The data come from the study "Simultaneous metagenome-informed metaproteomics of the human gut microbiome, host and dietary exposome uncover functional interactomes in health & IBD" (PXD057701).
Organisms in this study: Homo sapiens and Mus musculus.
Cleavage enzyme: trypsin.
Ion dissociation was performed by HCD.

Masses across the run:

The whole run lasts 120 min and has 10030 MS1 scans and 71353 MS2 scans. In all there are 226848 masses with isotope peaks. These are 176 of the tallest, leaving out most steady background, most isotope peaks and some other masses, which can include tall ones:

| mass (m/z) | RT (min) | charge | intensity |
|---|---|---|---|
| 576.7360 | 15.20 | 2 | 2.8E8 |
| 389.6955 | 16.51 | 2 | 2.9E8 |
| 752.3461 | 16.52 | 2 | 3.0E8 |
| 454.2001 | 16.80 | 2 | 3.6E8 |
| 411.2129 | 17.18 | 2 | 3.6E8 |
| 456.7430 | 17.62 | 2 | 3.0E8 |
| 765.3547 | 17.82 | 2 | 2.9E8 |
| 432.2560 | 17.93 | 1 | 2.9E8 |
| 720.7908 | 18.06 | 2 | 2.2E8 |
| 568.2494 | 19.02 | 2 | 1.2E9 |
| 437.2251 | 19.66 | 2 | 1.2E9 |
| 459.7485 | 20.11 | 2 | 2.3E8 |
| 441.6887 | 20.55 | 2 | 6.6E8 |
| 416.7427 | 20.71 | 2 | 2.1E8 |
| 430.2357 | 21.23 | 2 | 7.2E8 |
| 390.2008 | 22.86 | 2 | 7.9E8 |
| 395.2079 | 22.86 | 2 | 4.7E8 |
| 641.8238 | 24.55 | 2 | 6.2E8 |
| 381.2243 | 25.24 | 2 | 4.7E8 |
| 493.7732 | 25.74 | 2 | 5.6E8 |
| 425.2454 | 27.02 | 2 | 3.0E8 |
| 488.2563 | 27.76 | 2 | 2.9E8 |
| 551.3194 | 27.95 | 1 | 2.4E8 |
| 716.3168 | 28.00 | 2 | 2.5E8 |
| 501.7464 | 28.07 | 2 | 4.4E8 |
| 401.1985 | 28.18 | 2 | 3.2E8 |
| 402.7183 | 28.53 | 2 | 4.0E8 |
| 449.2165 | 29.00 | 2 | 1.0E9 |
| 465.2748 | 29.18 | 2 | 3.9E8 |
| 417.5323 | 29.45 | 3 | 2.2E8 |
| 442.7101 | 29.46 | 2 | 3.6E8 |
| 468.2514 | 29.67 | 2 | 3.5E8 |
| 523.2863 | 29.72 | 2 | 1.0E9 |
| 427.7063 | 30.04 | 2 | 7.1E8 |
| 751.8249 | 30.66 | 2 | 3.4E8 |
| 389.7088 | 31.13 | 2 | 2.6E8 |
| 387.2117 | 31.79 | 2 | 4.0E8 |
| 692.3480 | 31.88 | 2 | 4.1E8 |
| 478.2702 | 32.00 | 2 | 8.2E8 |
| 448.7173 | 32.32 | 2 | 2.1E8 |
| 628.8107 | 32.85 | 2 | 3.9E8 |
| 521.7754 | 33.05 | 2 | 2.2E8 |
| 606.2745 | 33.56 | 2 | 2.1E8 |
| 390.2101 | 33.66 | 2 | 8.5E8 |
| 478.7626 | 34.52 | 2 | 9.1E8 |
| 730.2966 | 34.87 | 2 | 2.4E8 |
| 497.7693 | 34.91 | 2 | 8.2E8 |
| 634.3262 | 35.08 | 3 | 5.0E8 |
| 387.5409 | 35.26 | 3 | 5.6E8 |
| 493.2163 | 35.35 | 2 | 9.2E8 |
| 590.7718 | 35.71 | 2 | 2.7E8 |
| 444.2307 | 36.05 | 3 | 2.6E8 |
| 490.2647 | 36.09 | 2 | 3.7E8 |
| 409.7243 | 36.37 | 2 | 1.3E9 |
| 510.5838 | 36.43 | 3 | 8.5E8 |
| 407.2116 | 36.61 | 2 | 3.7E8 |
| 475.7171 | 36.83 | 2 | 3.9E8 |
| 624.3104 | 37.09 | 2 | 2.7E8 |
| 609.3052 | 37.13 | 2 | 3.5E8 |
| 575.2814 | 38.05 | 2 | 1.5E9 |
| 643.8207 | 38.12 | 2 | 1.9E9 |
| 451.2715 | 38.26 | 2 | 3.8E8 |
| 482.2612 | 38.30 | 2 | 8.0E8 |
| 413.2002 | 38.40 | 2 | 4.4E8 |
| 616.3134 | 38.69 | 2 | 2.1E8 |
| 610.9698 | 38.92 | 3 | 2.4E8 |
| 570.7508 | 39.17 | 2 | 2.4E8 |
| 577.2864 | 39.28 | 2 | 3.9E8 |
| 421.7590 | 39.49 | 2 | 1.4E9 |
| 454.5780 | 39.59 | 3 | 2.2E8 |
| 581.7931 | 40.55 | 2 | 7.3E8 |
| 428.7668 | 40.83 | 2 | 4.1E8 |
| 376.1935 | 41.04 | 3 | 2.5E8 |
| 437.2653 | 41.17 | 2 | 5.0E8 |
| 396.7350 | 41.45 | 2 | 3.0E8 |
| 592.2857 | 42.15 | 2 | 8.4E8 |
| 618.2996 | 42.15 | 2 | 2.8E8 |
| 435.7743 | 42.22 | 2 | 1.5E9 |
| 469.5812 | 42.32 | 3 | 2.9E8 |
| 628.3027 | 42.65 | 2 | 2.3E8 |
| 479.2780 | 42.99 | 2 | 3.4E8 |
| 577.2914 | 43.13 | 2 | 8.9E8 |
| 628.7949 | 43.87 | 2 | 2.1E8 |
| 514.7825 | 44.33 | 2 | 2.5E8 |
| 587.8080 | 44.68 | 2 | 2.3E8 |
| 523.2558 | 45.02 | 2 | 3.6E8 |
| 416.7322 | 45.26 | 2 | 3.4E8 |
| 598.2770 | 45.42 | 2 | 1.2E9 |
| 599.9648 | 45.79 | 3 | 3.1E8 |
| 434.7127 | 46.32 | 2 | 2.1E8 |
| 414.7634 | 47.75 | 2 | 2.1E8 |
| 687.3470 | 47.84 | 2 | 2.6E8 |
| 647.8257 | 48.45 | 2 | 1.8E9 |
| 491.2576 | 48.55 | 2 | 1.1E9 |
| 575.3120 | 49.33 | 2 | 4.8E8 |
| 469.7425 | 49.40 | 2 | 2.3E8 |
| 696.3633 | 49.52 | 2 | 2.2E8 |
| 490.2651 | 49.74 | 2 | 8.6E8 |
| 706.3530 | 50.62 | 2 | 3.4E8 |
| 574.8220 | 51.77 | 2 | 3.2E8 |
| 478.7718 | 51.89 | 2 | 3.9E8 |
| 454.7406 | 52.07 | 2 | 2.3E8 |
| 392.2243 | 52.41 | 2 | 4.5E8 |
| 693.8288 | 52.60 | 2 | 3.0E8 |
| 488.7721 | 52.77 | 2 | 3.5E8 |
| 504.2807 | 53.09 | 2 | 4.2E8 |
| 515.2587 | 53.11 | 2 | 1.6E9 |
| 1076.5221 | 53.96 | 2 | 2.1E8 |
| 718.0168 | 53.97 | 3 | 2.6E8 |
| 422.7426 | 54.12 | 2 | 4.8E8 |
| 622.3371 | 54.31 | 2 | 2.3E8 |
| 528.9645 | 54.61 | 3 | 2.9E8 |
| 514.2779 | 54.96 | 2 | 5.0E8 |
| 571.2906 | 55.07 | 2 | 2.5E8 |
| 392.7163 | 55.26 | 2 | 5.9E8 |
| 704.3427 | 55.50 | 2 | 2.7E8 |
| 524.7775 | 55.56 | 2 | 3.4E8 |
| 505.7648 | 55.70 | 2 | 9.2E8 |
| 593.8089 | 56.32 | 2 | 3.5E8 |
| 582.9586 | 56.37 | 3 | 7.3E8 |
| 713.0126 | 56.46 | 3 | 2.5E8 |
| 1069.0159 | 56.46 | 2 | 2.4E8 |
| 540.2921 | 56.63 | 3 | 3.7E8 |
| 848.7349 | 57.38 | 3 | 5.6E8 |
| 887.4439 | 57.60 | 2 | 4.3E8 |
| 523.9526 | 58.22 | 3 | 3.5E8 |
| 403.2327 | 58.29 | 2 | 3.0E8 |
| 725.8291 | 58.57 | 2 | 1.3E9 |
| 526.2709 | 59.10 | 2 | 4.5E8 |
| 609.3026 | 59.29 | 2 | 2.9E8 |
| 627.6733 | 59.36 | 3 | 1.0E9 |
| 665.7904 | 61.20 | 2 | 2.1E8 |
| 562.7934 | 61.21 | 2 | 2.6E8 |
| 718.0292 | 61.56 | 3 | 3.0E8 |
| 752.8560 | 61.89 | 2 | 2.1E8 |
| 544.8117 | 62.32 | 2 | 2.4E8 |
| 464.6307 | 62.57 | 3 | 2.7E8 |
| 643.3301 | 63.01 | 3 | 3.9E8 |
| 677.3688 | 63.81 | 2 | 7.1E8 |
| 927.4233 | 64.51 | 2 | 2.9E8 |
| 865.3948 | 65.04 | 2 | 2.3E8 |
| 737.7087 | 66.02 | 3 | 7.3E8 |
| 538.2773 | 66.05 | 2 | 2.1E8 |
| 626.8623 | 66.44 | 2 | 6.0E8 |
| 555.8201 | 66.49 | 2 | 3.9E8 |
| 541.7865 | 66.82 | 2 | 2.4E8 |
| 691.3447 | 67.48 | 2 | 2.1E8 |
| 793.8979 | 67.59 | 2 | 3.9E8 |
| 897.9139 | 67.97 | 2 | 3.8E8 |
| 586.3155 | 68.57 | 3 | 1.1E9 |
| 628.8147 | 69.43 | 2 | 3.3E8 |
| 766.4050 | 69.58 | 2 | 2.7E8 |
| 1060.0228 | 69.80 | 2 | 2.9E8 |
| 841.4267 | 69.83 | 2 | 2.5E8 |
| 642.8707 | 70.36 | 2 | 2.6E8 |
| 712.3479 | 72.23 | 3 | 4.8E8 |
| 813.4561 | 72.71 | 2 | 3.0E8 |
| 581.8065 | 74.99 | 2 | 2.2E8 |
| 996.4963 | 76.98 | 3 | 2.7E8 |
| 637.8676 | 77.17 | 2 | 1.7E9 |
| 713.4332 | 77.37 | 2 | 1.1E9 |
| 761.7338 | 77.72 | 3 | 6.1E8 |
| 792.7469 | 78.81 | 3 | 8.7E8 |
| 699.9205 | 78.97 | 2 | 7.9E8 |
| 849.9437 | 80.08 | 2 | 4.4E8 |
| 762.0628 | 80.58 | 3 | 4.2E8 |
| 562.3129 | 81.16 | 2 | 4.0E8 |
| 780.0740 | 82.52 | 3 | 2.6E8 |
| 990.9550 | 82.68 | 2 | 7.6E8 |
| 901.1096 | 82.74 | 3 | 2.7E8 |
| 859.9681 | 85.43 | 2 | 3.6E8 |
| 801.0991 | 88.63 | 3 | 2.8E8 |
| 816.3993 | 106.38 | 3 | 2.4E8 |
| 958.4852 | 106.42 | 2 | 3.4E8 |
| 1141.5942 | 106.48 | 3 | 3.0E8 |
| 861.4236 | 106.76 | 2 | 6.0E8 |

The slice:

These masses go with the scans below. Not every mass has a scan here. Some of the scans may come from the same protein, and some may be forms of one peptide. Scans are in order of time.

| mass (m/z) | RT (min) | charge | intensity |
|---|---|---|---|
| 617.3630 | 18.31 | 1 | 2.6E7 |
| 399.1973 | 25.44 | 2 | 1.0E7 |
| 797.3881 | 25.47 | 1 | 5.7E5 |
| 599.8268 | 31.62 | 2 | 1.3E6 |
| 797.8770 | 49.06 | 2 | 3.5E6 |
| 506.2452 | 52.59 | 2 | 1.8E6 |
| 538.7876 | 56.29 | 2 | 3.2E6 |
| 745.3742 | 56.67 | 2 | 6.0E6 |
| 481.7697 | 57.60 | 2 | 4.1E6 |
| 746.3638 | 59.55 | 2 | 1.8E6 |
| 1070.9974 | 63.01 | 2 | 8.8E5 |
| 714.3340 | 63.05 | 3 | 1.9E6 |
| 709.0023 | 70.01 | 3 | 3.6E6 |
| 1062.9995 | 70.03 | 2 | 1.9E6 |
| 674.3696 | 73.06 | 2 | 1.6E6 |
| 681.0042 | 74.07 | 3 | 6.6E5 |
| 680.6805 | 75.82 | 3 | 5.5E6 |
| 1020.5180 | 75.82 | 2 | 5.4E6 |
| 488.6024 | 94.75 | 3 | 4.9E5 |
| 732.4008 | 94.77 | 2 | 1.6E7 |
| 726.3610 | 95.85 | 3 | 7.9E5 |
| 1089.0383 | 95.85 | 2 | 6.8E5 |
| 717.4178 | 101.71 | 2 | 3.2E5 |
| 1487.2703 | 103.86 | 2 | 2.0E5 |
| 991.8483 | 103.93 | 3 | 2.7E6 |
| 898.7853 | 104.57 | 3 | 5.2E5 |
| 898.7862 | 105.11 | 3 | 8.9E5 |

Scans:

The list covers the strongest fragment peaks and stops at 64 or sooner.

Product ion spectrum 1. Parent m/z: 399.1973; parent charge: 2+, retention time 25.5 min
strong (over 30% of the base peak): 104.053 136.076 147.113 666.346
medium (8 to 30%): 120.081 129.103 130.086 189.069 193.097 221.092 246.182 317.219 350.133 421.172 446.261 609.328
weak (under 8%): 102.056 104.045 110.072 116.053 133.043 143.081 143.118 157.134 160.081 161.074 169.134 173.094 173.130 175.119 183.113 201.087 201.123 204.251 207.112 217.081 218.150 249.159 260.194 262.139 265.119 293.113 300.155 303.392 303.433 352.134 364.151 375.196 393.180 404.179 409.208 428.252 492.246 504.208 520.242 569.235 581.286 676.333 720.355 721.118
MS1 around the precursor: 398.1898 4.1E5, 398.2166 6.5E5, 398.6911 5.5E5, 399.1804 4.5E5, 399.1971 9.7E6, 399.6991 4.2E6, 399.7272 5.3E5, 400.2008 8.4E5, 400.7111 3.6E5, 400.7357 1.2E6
Marked peaks: [(102.056, "Imm-E"), (104.053, "Imm-M"), (129.103, "y1-H2O"), (130.086, "y1-NH3"), (136.076, "Imm-Y"), (147.113, "y1"), (161.074, "a2"), (189.069, "b2"), (193.097, "internal-GY-CO"), (221.092, "internal-GY"), (260.194, "y2"), (265.119, "internal-YE-CO"), (293.113, "internal-YE"), (300.155, "internal-EGL"), (317.219, "y3"), (350.133, "internal-GYE"), (352.134, "b3"), (428.252, "y4-H2O"), (446.261, "y4"), (609.328, "y5"), (666.346, "y6")]
Candidate: MGYEGLK
Estimated confidence: 99%
From: Neuroserpin (Serpini1, O35684, Mus musculus)

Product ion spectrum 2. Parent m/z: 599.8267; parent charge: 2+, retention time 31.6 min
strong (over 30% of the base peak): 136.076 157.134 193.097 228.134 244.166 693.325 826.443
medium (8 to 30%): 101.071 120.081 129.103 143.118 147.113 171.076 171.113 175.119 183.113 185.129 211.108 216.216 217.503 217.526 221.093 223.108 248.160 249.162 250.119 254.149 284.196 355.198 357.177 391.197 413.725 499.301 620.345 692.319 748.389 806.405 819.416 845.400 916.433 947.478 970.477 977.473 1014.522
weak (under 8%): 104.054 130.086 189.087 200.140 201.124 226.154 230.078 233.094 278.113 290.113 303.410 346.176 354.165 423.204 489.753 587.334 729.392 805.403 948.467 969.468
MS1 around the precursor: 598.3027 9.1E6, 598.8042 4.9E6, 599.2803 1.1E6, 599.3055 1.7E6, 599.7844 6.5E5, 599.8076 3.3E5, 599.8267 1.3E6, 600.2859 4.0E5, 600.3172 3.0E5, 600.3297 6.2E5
Marked peaks: [(101.071, "Imm-Q"), (157.134, "a2"), (175.119, "y1"), (185.129, "b2"), (244.166, "a3"), (254.149, "b3-H2O"), (355.198, "b4-H2O"), (413.725, "y7²⁺"), (499.301, "y4"), (729.392, "y6"), (826.443, "y7"), (1014.522, "y9")]
Candidate: ALSTPTEPVQR
Estimated confidence: 99%
From: Proteasome subunit beta type-10 (Psmb10, O35955, Mus musculus)

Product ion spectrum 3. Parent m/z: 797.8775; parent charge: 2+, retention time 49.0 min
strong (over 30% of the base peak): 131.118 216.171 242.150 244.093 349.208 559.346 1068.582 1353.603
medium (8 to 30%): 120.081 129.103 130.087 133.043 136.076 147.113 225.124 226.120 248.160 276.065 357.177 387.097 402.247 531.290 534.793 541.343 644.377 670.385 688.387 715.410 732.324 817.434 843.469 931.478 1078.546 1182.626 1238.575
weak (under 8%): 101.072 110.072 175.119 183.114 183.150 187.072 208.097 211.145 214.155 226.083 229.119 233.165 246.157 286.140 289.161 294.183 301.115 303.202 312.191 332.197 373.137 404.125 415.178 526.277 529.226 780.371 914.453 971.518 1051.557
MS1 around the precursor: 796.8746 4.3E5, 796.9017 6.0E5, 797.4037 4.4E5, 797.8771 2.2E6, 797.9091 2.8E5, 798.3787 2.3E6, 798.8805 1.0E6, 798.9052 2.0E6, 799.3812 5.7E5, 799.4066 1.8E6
Marked peaks: [(101.072, "Imm-Q"), (120.081, "Imm-F"), (129.103, "y1-H2O"), (130.087, "y1-NH3"), (133.043, "Imm-C(cam)"), (147.113, "y1"), (183.150, "internal-PL-CO"), (211.145, "internal-PL"), (214.155, "a2"), (225.124, "b2-NH3"), (242.150, "b2"), (244.093, "internal-QD"), (248.160, "y2"), (276.065, "internal-DC[Carbamidomethyl]"), (294.183, "internal-PLT-H2O"), (312.191, "internal-PLT"), (349.208, "y3"), (357.177, "b3"), (373.137, "internal-NEE"), (404.125, "internal-QDC[Carbamidomethyl]"), (559.346, "y5"), (670.385, "y6-H2O"), (688.387, "y6"), (732.324, "y12-H2O²⁺"), (817.434, "y7"), (914.453, "y8-NH3"), (931.478, "y8"), (1078.546, "y9"), (1238.575, "y10"), (1353.603, "y11")]
Candidate: IQDC[Carbamidomethyl]FNEEPLTTK
Estimated confidence: 99%
From: ABPBG27 (Scgb2b27, Q8R1E9, Mus musculus)

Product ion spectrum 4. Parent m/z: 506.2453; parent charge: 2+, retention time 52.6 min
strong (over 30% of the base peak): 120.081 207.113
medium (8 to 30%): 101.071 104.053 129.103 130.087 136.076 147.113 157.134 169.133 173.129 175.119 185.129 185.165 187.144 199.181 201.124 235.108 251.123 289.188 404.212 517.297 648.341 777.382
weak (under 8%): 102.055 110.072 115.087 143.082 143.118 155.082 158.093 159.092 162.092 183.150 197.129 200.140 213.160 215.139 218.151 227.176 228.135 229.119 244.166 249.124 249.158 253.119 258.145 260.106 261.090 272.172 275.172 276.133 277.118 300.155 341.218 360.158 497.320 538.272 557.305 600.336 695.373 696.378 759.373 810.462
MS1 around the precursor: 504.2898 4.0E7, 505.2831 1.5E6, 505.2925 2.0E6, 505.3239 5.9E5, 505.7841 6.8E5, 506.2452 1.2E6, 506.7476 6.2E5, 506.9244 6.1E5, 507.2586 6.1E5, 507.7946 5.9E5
Marked peaks: [(102.055, "Imm-E"), (104.053, "Imm-M"), (115.087, "internal-AA-CO"), (120.081, "Imm-F"), (129.103, "y1-H2O"), (130.087, "y1-NH3"), (143.082, "internal-AA"), (147.113, "y1"), (200.140, "y2-H2O"), (201.124, "y2-NH3"), (207.113, "a2"), (218.151, "y2"), (229.119, "internal-LD"), (235.108, "b2"), (249.124, "internal-FE-CO"), (261.090, "internal-EM"), (277.118, "internal-FE"), (289.188, "y3"), (300.155, "internal-LDA"), (360.158, "internal-MLD"), (404.212, "y4"), (517.297, "y5"), (648.341, "y6"), (759.373, "y7-H2O"), (777.382, "y7")]
Candidate: SFEMLDAAK
Estimated confidence: 99%
From: Protein FAM162A (Fam162a, Q9D6U8, Mus musculus)

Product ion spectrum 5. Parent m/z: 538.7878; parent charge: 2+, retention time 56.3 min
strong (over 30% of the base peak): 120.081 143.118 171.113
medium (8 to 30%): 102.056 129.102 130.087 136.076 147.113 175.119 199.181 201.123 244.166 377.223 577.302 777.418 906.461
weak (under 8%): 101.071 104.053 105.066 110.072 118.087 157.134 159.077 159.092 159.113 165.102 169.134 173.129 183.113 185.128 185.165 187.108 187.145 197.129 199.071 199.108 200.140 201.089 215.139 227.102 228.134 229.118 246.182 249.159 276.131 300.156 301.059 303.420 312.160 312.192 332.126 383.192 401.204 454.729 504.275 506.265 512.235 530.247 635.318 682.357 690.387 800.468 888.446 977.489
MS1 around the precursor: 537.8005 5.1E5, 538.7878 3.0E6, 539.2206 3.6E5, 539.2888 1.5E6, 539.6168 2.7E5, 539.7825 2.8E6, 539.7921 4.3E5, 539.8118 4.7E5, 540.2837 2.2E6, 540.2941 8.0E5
Marked peaks: [(102.056, "Imm-E"), (104.053, "Imm-M"), (129.102, "y1-H2O"), (130.087, "y1-NH3"), (143.118, "a2"), (147.113, "y1"), (157.134, "internal-LA-CO"), (171.113, "b2"), (173.129, "internal-SL-CO"), (183.113, "internal-SL-H2O"), (185.128, "internal-LA"), (201.123, "internal-SL"), (229.118, "internal-DL"), (300.156, "b3"), (401.204, "internal-ESLA"), (506.265, "y4"), (577.302, "y5"), (690.387, "y6"), (777.418, "y7"), (888.446, "y8-H2O"), (906.461, "y8")]
Candidate: LGESLAMDLK
Estimated confidence: 70%
Could also be: VAEAMDSLLK, 10%

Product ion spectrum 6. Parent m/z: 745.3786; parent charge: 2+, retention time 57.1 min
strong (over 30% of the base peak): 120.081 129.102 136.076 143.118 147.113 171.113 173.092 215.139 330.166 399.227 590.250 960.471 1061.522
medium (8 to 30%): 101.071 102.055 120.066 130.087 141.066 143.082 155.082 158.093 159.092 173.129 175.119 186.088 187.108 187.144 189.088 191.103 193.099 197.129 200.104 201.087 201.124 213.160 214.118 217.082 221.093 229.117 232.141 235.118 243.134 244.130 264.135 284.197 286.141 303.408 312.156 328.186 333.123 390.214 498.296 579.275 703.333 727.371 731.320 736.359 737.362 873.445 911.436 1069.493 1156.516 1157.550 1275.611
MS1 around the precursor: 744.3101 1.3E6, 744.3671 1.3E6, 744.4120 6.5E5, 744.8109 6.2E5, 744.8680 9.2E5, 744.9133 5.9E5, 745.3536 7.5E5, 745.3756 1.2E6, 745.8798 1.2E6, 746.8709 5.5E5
Marked peaks: [(102.055, "Imm-E"), (158.093, "y1-NH3"), (175.119, "y1"), (187.144, "a2"), (197.129, "b2-H2O"), (215.139, "b2"), (232.141, "y2"), (284.197, "internal-GLL"), (312.156, "b3-H2O"), (330.166, "b3"), (590.250, "y6"), (703.333, "y7"), (873.445, "y9"), (960.471, "y10"), (1061.522, "y11"), (1275.611, "y13")]
Candidate: ITDVTSGLLGGEDGR
Estimated confidence: 99%
From: Phosphatidylinositol-glycan-specific phospholipase D (Gpld1, O70362, Mus musculus)

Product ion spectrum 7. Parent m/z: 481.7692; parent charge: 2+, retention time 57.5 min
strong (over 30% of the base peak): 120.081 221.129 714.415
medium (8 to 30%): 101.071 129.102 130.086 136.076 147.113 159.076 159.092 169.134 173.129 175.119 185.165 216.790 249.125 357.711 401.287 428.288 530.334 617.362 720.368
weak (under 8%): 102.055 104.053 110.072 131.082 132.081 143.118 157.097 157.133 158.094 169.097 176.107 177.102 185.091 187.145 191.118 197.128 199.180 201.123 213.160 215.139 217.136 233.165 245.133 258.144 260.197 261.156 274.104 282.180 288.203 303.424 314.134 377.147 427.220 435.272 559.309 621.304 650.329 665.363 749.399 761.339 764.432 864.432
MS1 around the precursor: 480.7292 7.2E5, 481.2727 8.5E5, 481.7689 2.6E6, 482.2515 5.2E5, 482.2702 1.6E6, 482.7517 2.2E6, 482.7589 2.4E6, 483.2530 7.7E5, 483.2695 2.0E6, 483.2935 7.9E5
Marked peaks: [(102.055, "Imm-E"), (120.081, "Imm-F"), (157.097, "internal-PS-CO"), (158.094, "y1-NH3"), (175.119, "y1"), (185.091, "internal-PS"), (221.129, "a2"), (249.125, "b2"), (288.203, "y2"), (314.134, "internal-PSE"), (357.711, "y6²⁺"), (401.287, "y3"), (427.220, "internal-PSEI"), (530.334, "y4"), (617.362, "y5"), (714.415, "y6")]
Candidate: TFPSEILR
Estimated confidence: 95%
From: Cadherin-related family member 5 (Cdhr5, Q8VHF2, Mus musculus)

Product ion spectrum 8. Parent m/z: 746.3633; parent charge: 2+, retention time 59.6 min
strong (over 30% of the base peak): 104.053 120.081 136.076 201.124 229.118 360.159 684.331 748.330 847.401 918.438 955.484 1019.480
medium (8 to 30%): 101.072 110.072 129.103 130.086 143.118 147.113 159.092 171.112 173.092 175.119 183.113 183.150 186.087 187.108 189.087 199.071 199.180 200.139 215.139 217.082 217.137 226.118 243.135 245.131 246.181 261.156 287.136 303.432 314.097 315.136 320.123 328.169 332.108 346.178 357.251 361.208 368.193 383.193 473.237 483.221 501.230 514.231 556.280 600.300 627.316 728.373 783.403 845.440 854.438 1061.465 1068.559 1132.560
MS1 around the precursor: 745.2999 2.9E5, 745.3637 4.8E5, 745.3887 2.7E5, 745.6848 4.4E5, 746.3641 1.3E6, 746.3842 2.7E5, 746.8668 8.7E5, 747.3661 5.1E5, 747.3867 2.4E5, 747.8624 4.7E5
Marked peaks: [(104.053, "Imm-M"), (143.118, "internal-AV-CO"), (171.112, "internal-AV"), (173.092, "internal-TA"), (175.119, "y1"), (201.124, "a2"), (215.139, "internal-LT"), (217.137, "internal-IM-CO"), (229.118, "b2"), (245.131, "internal-IM"), (328.169, "internal-MLT-H2O"), (346.178, "internal-MLT"), (360.159, "b3"), (473.237, "b4"), (501.230, "y9-H2O²⁺"), (556.280, "b5-H2O"), (627.316, "b6-H2O"), (684.331, "y6-CH4SO"), (748.330, "y6"), (783.403, "y7-CH4SO"), (847.401, "y7"), (854.438, "y8-CH4SO"), (918.438, "y8"), (955.484, "y9-CH4SO"), (1019.480, "y9"), (1132.560, "y10")]
Candidate: DIMLTAVPM[Oxidation]EEAR
Estimated confidence: 99%
From: Cadherin-related family member 5 (Cdhr5, Q8VHF2, Mus musculus)

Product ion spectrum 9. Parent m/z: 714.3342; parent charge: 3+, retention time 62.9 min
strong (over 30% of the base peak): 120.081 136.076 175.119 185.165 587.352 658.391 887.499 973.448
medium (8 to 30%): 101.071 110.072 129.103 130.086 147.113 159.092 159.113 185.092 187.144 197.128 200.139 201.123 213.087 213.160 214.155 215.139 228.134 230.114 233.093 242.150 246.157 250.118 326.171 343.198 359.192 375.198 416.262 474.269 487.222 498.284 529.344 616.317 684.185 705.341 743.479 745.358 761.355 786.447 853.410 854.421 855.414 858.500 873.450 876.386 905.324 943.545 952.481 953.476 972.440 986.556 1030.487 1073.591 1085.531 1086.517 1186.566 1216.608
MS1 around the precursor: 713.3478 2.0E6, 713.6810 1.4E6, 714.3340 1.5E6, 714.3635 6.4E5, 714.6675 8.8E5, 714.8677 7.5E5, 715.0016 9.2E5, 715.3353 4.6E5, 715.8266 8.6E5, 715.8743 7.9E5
Marked peaks: [(101.071, "Imm-Q"), (136.076, "Imm-Y"), (175.119, "y1"), (246.157, "y2"), (375.198, "y3"), (474.269, "y4"), (587.352, "y5"), (658.391, "y6"), (786.447, "y7"), (887.499, "y8"), (905.324, "b8"), (986.556, "y9"), (1073.591, "y10")]
Candidate: ADQEDM[Oxidation]AQYSVTQAIVEAR
Estimated confidence: 99%
From: Cadherin-related family member 5 (Cdhr5, Q8VHF2, Mus musculus)

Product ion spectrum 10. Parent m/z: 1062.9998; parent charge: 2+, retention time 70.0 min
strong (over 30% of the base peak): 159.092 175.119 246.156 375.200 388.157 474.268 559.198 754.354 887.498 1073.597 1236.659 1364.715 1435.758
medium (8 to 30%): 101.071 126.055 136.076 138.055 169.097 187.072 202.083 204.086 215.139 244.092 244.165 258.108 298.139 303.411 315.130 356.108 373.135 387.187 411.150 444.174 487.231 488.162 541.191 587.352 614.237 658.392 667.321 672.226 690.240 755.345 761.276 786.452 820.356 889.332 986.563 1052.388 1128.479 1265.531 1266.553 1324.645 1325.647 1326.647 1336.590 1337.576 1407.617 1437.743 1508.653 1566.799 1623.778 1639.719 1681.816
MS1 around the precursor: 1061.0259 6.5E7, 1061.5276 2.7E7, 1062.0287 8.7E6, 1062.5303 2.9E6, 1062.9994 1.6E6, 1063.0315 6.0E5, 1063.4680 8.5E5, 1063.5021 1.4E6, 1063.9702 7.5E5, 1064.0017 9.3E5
Against scan 9, the neutral mass is about 16.00 Da lighter. Shared peaks include that scan's y3, y4, y5, y6, y7, y8, y9 and y10. Moved by the same mass: that scan's b8 to 889.332.
Marked peaks: [(101.071, "Imm-Q"), (136.076, "Imm-Y"), (175.119, "y1"), (187.072, "b2"), (244.092, "internal-DQ"), (246.156, "y2"), (258.108, "internal-QE"), (315.130, "b3"), (373.135, "internal-DQE"), (375.200, "y3"), (444.174, "b4"), (474.268, "y4"), (488.162, "internal-DQED"), (541.191, "b5-H2O"), (559.198, "b5"), (587.352, "y5"), (658.392, "y6"), (672.226, "b6-H2O"), (690.240, "b6"), (761.276, "b7"), (786.452, "y7"), (887.498, "y8"), (889.332, "b8"), (986.563, "y9"), (1052.388, "b9"), (1073.597, "y10"), (1236.659, "y11"), (1364.715, "y12"), (1435.758, "y13"), (1566.799, "y14"), (1681.816, "y15")]
Candidate: ADQEDMAQYSVTQAIVEAR
Estimated confidence: 99%
From: Cadherin-related family member 5 (Cdhr5, Q8VHF2, Mus musculus)

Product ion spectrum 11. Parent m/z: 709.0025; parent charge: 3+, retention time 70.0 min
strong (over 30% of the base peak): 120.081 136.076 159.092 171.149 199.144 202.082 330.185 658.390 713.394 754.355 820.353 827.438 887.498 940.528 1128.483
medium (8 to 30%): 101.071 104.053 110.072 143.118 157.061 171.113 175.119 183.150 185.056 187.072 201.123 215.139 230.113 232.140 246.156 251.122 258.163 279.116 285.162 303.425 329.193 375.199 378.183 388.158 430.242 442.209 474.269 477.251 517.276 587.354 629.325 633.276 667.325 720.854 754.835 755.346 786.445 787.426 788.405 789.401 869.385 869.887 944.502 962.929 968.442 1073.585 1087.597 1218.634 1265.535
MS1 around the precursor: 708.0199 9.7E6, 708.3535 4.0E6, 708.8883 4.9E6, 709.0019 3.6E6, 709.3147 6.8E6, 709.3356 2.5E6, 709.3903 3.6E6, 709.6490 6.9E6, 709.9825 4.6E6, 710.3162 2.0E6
Same neutral mass as scan 10, at another charge and at about the same time. The peaks in common include that scan's y2, y3, y4, y5, y6, y7, y8 and y10.
Marked peaks: [(101.071, "Imm-Q"), (104.053, "Imm-M"), (136.076, "Imm-Y"), (175.119, "y1"), (187.072, "b2"), (246.156, "y2"), (375.199, "y3"), (474.269, "y4"), (587.354, "y5"), (658.390, "y6"), (786.445, "y7"), (887.498, "y8"), (1073.585, "y10")]
Candidate: ADQEDMAQYSVTQAIVEAR
Estimated confidence: 99%
From: Cadherin-related family member 5 (Cdhr5, Q8VHF2, Mus musculus)
Further peaks fit a co-eluting peptide: SNWVMTAAHC[Carbamidomethyl]VDSPMTYR (3+, m/z 709.31): b2 202.082, y5 667.325, y6 754.355, y7 869.385, y9 1128.483, y10 1265.535

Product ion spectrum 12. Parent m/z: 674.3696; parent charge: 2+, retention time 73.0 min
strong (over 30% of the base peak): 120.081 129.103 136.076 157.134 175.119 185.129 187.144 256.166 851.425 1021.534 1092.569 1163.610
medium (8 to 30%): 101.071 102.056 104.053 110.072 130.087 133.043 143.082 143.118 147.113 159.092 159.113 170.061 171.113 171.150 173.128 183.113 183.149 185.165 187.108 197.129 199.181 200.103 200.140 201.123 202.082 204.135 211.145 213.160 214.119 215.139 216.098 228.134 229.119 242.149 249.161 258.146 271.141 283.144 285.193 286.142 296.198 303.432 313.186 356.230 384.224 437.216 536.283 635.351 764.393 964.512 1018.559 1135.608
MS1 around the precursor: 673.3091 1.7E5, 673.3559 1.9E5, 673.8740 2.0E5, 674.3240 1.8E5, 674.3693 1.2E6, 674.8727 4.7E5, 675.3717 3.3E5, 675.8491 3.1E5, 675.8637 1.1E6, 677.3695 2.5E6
Marked peaks: [(102.056, "Imm-E"), (104.053, "Imm-M"), (143.082, "b2"), (175.119, "y1"), (242.149, "internal-LAG"), (256.166, "b3"), (258.146, "internal-GLS"), (313.186, "internal-ALAG"), (356.230, "a5"), (384.224, "b5"), (764.393, "y6"), (851.425, "y7"), (964.512, "y8"), (1021.534, "y9"), (1092.569, "y10")]
Candidate: AALAGLSLSLM[Oxidation]ER
Estimated confidence: 99%
From: DNA-binding protein SMUBP-2 (IGHMBP2, P38935, Homo sapiens)

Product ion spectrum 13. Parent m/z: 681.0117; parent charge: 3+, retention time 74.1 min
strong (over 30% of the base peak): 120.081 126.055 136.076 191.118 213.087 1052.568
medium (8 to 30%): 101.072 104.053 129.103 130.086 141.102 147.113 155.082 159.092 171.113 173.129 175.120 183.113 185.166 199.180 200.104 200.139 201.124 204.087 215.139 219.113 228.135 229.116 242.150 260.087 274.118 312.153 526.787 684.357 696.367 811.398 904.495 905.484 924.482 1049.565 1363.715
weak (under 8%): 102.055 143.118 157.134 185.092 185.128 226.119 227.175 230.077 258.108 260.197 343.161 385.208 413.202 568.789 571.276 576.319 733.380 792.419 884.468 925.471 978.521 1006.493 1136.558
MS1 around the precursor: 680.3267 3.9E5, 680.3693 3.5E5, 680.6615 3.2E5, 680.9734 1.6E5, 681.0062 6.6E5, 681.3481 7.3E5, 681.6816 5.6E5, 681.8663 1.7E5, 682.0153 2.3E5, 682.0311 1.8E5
Marked peaks: [(101.072, "Imm-Q"), (120.081, "Imm-F"), (136.076, "Imm-Y"), (175.120, "y1"), (242.150, "b2"), (568.789, "y10²⁺"), (696.367, "y6"), (811.398, "y7"), (924.482, "y8"), (1136.558, "y10")]
Candidate: IQAQYPGFPDLN[Deamidated]SAVTYR
Estimated confidence: 50%
From: Cadherin-related family member 5 (Cdhr5, Q8VHF2, Mus musculus), if the peptide is right

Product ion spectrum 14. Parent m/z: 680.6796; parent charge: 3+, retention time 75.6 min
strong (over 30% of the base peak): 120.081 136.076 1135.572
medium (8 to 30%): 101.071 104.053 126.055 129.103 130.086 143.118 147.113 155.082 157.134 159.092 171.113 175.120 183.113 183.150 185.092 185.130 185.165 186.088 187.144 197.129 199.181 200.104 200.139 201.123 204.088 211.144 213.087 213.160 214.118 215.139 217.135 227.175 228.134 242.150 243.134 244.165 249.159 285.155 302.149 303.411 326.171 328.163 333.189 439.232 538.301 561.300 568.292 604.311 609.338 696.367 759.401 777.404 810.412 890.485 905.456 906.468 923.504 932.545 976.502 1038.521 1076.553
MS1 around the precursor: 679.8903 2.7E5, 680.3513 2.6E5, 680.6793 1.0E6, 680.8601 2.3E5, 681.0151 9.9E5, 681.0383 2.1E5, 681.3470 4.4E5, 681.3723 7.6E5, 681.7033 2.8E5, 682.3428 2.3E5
Marked peaks: [(101.071, "Imm-Q"), (120.081, "Imm-F"), (136.076, "Imm-Y"), (175.120, "y1"), (242.150, "b2"), (302.149, "internal-PGF"), (326.171, "internal-PDL"), (328.163, "internal-QAQ"), (439.232, "y3"), (538.301, "y4"), (568.292, "y10²⁺"), (604.311, "b5"), (609.338, "y5"), (696.367, "y6"), (810.412, "y7"), (905.456, "b8"), (906.468, "y8-NH3"), (923.504, "y8"), (1038.521, "y9"), (1135.572, "y10")]
Candidate: IQAQYPGFPDLNSAVTYR
Estimated confidence: 99%
From: Cadherin-related family member 5 (Cdhr5, Q8VHF2, Mus musculus)

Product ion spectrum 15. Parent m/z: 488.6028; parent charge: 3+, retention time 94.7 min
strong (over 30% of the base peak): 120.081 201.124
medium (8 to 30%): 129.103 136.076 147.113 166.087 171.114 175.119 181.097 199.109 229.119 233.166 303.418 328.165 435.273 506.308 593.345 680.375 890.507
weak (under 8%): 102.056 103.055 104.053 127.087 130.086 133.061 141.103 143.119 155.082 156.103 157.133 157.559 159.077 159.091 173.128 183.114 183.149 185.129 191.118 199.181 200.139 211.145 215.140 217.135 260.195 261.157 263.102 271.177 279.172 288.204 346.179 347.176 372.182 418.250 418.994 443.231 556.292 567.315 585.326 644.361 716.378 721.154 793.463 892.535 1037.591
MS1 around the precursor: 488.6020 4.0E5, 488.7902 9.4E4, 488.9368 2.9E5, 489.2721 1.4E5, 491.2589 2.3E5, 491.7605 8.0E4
Marked peaks: [(120.081, "Imm-F"), (159.077, "internal-SA"), (171.114, "internal-PT-CO"), (175.119, "y1"), (181.097, "internal-PT-H2O"), (183.149, "internal-IP-CO"), (199.109, "internal-PT"), (201.124, "a2"), (211.145, "internal-IP"), (229.119, "b2"), (271.177, "y2-NH3"), (288.204, "y2"), (328.165, "internal-PTF-H2O"), (346.179, "internal-PTF"), (418.250, "y3-NH3"), (435.273, "y3"), (443.231, "internal-PTFP"), (506.308, "y4"), (593.345, "y5"), (680.375, "y6"), (793.463, "y7"), (890.507, "y8"), (1037.591, "y9")]
Candidate: DIPTFPLSSAFIR
Estimated confidence: 99%
From: Choline transporter-like protein 4 (Slc44a4, Q91VA1, Mus musculus)

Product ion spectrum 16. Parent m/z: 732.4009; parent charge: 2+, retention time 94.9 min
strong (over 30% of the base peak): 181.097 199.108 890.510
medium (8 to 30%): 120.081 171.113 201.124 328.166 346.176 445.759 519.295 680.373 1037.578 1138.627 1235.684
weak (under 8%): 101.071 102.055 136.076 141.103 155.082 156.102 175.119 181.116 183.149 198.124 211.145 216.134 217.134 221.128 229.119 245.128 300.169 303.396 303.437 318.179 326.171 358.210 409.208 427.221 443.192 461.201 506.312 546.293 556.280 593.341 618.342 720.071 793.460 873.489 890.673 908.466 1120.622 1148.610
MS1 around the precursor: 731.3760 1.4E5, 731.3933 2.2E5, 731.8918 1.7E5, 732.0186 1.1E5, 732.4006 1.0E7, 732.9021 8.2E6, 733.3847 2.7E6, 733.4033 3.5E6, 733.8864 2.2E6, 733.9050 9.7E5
Same neutral mass as scan 15, at another charge and at about the same time. Shared peaks include scan 15's b2, y1, y4, y5, y6, y7, y8 and y9.
Marked peaks: [(120.081, "Imm-F"), (171.113, "internal-PT-CO"), (175.119, "y1"), (181.097, "internal-PT-H2O"), (183.149, "internal-IP-CO"), (199.108, "internal-PT"), (201.124, "a2"), (211.145, "internal-IP"), (217.134, "internal-FP-CO"), (229.119, "b2"), (245.128, "internal-FP"), (326.171, "b3"), (328.166, "internal-PTF-H2O"), (346.176, "internal-PTF"), (358.210, "internal-FPL"), (409.208, "b4-H2O"), (427.221, "b4"), (445.759, "y8²⁺"), (506.312, "y4"), (519.295, "y9²⁺"), (556.280, "b5-H2O"), (593.341, "y5"), (618.342, "y11²⁺"), (680.373, "y6"), (793.460, "y7"), (873.489, "y8-NH3"), (890.510, "y8"), (1037.578, "y9"), (1120.622, "y10-H2O"), (1138.627, "y10"), (1235.684, "y11")]
Candidate: DIPTFPLSSAFIR
Estimated confidence: 99%
From: Choline transporter-like protein 4 (Slc44a4, Q91VA1, Mus musculus)

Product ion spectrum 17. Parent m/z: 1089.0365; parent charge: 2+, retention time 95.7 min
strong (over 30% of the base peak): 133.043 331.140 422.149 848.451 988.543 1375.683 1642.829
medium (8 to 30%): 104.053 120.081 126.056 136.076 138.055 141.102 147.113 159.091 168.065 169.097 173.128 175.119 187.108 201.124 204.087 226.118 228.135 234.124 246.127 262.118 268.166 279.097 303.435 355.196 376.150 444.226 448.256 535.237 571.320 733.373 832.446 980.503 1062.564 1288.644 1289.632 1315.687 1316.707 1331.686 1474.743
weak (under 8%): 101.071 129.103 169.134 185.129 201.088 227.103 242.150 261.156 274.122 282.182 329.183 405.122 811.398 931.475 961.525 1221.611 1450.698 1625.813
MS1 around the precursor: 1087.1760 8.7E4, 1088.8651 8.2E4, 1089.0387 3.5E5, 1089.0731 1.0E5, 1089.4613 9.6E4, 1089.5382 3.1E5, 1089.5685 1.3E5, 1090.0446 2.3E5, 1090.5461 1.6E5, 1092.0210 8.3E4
Marked peaks: [(101.071, "Imm-Q"), (104.053, "Imm-M"), (120.081, "Imm-F"), (129.103, "y1-H2O"), (133.043, "Imm-C(cam)"), (147.113, "y1"), (234.124, "a2"), (262.118, "b2"), (268.166, "internal-PAV"), (282.182, "internal-LPA"), (329.183, "internal-SLQ"), (355.196, "internal-PAVS"), (405.122, "b3-NH3"), (422.149, "b3"), (535.237, "b4"), (733.373, "y6"), (832.446, "y7"), (1288.644, "y11"), (1375.683, "y12"), (1474.743, "y13"), (1625.813, "y15-NH3"), (1642.829, "y15")]
Candidate: NFC[Carbamidomethyl]LPAVSPDMIVEESLQK
Estimated confidence: 99%
From: Choline transporter-like protein 4 (Slc44a4, Q91VA1, Mus musculus)

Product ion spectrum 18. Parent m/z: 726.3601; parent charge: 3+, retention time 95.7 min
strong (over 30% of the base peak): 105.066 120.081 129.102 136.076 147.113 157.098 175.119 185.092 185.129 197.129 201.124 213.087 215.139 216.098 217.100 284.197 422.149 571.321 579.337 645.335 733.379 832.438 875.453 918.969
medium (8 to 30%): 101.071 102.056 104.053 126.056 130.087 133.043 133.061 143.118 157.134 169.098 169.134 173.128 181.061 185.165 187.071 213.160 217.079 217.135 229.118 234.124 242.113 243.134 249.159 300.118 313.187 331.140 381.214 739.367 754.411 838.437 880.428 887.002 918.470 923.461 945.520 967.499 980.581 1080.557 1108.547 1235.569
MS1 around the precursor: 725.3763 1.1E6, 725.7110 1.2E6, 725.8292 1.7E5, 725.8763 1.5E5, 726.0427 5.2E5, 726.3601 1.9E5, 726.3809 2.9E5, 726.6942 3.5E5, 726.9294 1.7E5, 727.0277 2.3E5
Same neutral mass as scan 17, in a different charge state and at about the same time. The peaks in common include scan 17's b3, y1, y6 and y7.
Marked peaks: [(101.071, "Imm-Q"), (102.056, "Imm-E"), (104.053, "Imm-M"), (120.081, "Imm-F"), (129.102, "y1-H2O"), (130.087, "y1-NH3"), (133.043, "Imm-C(cam)"), (147.113, "y1"), (234.124, "a2"), (422.149, "b3"), (733.379, "y6"), (832.438, "y7"), (945.520, "y8")]
Candidate: NFC[Carbamidomethyl]LPAVSPDMIVEESLQK
Estimated confidence: 90%
From: Choline transporter-like protein 4 (Slc44a4, Q91VA1, Mus musculus)

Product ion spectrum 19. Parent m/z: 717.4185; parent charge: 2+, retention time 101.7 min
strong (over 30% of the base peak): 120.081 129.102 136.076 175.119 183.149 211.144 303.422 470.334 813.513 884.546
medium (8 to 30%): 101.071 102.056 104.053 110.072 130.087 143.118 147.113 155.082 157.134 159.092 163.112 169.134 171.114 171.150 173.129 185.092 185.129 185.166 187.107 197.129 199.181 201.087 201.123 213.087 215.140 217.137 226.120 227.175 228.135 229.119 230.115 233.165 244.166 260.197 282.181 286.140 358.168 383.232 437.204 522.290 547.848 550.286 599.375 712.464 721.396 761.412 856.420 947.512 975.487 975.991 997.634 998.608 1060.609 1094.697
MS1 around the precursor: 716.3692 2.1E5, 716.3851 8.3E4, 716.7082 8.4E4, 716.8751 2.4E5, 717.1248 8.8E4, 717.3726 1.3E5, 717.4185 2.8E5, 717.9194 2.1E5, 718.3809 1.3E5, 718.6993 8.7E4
Marked peaks: [(101.071, "Imm-Q"), (102.056, "Imm-E"), (129.102, "y1-H2O"), (130.087, "y1-NH3"), (147.113, "y1"), (213.087, "a2"), (260.197, "y2"), (282.181, "internal-PLA"), (383.232, "internal-PLAT"), (437.204, "b4"), (470.334, "y4"), (522.290, "a5"), (547.848, "y10²⁺"), (550.286, "b5"), (599.375, "y5"), (712.464, "y6"), (813.513, "y7"), (884.546, "y8"), (997.634, "y9"), (1094.697, "y10")]
Candidate: [Gln->pyro-Glu]-QEVPLATLEPLLK
Estimated confidence: 99%
From: Neuroserpin (Serpini1, O35684, Mus musculus)

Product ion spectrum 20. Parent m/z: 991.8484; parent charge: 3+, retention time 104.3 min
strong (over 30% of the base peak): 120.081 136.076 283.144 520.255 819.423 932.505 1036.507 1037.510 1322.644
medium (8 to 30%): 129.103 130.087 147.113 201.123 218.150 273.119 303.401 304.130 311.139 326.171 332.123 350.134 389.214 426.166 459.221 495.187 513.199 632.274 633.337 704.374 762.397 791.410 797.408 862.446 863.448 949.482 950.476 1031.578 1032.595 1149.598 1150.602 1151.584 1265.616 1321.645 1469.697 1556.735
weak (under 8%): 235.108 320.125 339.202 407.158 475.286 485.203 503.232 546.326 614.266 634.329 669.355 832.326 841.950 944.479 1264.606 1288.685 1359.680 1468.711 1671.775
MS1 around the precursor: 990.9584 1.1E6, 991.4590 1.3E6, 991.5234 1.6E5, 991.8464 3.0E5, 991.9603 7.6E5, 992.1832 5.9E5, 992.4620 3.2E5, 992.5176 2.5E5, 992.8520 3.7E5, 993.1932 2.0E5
Marked peaks: [(120.081, "Imm-F"), (129.103, "y1-H2O"), (130.087, "y1-NH3"), (136.076, "Imm-Y"), (147.113, "y1"), (201.123, "y4-NH3²⁺"), (273.119, "internal-TGN"), (339.202, "internal-PLQ"), (459.221, "b5"), (475.286, "y5"), (485.203, "internal-YYGT"), (546.326, "y6"), (669.355, "b7"), (762.397, "y8"), (797.408, "b8"), (819.423, "y9"), (932.505, "y10"), (944.479, "b9"), (1031.578, "y11"), (1288.685, "y14"), (1359.680, "b13")]
Candidate: SVTGNPLQFSQSLYYGTVVLGSEAGTAVK
Estimated confidence: 90%
From: Cadherin-related family member 5 (Cdhr5, Q8VHF2, Mus musculus)
Further peaks fit a co-eluting peptide: YFDSFGDLSSASAIMGNAK (2+, m/z 990.96): y2 218.150, b2 311.139, y4 389.214, b3 426.166, b4 513.199, y5 520.255, y6 633.337, y7 704.374, y8 791.410, y9 862.446, y11 1036.507, y12 1149.598, y14 1321.645, y15 1468.711

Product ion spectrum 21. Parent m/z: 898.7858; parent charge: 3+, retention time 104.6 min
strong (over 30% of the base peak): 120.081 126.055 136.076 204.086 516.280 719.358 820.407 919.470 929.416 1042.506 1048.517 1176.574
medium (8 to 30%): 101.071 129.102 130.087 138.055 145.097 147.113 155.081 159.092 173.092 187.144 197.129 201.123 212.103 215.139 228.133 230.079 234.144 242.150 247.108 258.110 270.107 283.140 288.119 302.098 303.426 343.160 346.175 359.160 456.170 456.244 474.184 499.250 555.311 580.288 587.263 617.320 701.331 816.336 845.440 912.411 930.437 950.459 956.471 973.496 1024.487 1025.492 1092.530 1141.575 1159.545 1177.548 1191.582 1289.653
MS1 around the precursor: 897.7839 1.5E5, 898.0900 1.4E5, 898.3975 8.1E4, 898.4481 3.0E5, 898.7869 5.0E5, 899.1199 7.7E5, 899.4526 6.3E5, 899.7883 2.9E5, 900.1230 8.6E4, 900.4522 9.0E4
Marked peaks: [(101.071, "Imm-Q"), (129.102, "y1-H2O"), (130.087, "y1-NH3"), (136.076, "Imm-Y"), (145.097, "a2"), (147.113, "y1"), (155.081, "b2-H2O"), (173.092, "b2"), (187.144, "internal-TL-CO"), (197.129, "internal-TL-H2O"), (201.123, "internal-VT"), (215.139, "internal-TL"), (228.133, "internal-IN"), (230.079, "internal-ND"), (234.144, "y2"), (242.150, "internal-LQ"), (258.110, "internal-QE"), (270.107, "b3-H2O"), (288.119, "b3"), (302.098, "internal-DAD"), (343.160, "internal-DIN"), (359.160, "b4"), (456.170, "b5-H2O"), (456.244, "internal-INDI"), (474.184, "b5"), (587.263, "b6"), (719.358, "y5"), (816.336, "b8"), (820.407, "y6"), (919.470, "y7"), (929.416, "b9"), (1024.487, "b10-H2O"), (1025.492, "b10-H2O 13C"), (1042.506, "b10"), (1048.517, "y8"), (1141.575, "b11"), (1159.545, "y9-NH3"), (1176.574, "y9"), (1289.653, "y10")]
Candidate: ATDADINDILVYTLQEVTPN[HexNAc]ASK
Estimated confidence: 65%
Could also be: ATDADINDILVYTLQEVT[HexNAc]PNASK, 25%
From: Cadherin-related family member 5 (Cdhr5, Q8VHF2, Mus musculus)

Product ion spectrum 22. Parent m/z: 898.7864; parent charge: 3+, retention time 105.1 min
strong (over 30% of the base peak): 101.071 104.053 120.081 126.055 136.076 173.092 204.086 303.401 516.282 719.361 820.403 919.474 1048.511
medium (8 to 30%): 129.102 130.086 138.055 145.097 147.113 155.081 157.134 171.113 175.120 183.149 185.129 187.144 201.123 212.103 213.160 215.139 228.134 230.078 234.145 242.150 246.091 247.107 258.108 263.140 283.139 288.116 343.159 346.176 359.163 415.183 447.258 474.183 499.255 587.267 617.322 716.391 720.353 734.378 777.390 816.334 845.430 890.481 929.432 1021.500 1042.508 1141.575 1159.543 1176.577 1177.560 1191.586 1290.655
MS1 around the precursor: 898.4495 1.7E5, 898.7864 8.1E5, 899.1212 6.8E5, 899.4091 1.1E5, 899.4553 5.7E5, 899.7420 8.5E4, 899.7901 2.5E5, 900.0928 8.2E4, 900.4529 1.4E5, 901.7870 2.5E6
Marked peaks: [(101.071, "Imm-Q"), (129.102, "y1-H2O"), (130.086, "y1-NH3"), (136.076, "Imm-Y"), (145.097, "a2"), (147.113, "y1"), (155.081, "b2-H2O"), (173.092, "b2"), (187.144, "internal-TL-CO"), (201.123, "internal-VT"), (213.160, "internal-LV"), (215.139, "internal-TL"), (228.134, "internal-IN"), (230.078, "internal-ND"), (234.145, "y2"), (242.150, "internal-LQ"), (258.108, "internal-QE"), (263.140, "internal-VY"), (288.116, "b3"), (343.159, "internal-DIN"), (415.183, "internal-PN[HexNAc]"), (474.183, "b5"), (587.267, "b6"), (719.361, "y5"), (777.390, "y12²⁺"), (816.334, "b8"), (820.403, "y6"), (919.474, "y7"), (1042.508, "b10"), (1048.511, "y8"), (1141.575, "b11"), (1159.543, "y9-NH3"), (1176.577, "y9")]
Candidate: ATDADINDILVYTLQEVTPN[HexNAc]ASK
Estimated confidence: 65%
Could also be: ATDADINDILVYTLQEVT[HexNAc]PNASK, 20%
From: Cadherin-related family member 5 (Cdhr5, Q8VHF2, Mus musculus)

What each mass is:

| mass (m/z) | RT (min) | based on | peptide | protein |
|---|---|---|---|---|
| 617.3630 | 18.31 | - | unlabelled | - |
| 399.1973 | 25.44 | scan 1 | MGYEGLK | Serpini1 |
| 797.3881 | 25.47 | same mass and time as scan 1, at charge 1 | MGYEGLK | Serpini1 |
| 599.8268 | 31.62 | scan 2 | ALSTPTEPVQR | Psmb10 |
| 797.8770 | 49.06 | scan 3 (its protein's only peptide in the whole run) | IQDC[Carbamidomethyl]FNEEPLTTK | Scgb2b27 (rests on one peptide) |
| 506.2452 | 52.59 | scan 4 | SFEMLDAAK | Fam162a |
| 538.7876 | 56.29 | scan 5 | LGESLAMDLK (uncertain) | - |
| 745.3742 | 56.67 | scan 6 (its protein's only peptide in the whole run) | ITDVTSGLLGGEDGR | Gpld1 (rests on one peptide) |
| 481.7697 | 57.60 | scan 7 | TFPSEILR | Cdhr5 |
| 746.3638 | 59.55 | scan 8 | DIMLTAVPM[Oxidation]EEAR | Cdhr5 |
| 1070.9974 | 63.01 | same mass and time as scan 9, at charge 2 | ADQEDM[Oxidation]AQYSVTQAIVEAR | Cdhr5 |
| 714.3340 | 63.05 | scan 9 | ADQEDM[Oxidation]AQYSVTQAIVEAR | Cdhr5 |
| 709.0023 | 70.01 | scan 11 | ADQEDMAQYSVTQAIVEAR | Cdhr5 |
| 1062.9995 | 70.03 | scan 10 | ADQEDMAQYSVTQAIVEAR | Cdhr5 |
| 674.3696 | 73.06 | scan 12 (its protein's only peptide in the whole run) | AALAGLSLSLM[Oxidation]ER | IGHMBP2 (rests on one peptide) |
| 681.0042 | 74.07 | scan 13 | IQAQYPGFPDLN[Deamidated]SAVTYR (uncertain) | Cdhr5, if the peptide is right |
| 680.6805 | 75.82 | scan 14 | IQAQYPGFPDLNSAVTYR | Cdhr5 |
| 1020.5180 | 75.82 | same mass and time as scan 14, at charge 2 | IQAQYPGFPDLNSAVTYR | Cdhr5 |
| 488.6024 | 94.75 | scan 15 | DIPTFPLSSAFIR | Slc44a4 |
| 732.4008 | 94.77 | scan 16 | DIPTFPLSSAFIR | Slc44a4 |
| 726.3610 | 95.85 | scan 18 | NFC[Carbamidomethyl]LPAVSPDMIVEESLQK | Slc44a4 |
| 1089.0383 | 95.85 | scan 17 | NFC[Carbamidomethyl]LPAVSPDMIVEESLQK | Slc44a4 |
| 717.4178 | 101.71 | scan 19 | [Gln->pyro-Glu]-QEVPLATLEPLLK | Serpini1 |
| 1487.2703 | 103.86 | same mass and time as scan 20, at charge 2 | SVTGNPLQFSQSLYYGTVVLGSEAGTAVK | Cdhr5 |
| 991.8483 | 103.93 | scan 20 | SVTGNPLQFSQSLYYGTVVLGSEAGTAVK | Cdhr5 |
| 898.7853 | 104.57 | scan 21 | ATDADINDILVYTLQEVTPN[HexNAc]ASK (site uncertain) | Cdhr5 |
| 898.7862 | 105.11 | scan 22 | ATDADINDILVYTLQEVTPN[HexNAc]ASK (site uncertain) | Cdhr5 |

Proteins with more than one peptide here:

- Scans 1 and 19: 2 peptides of Neuroserpin (Serpini1, O35684, Mus musculus). These scans cover residues 76-82 and 260-272 of its 410 residues.
- Scans 7, 8, 9, 10, 11, 14, 20, 21 and 22: 6 peptides of Cadherin-related family member 5 (Cdhr5, Q8VHF2, Mus musculus). These scans cover residues 154-176, 330-377, 380-405 and 417-429 of its 831 residues. Scan 13 may belong here too.
- Scans 15, 16, 17 and 18: 2 peptides of Choline transporter-like protein 4 (Slc44a4, Q91VA1, Mus musculus). These scans cover residues 143-161 and 478-490 of its 707 residues.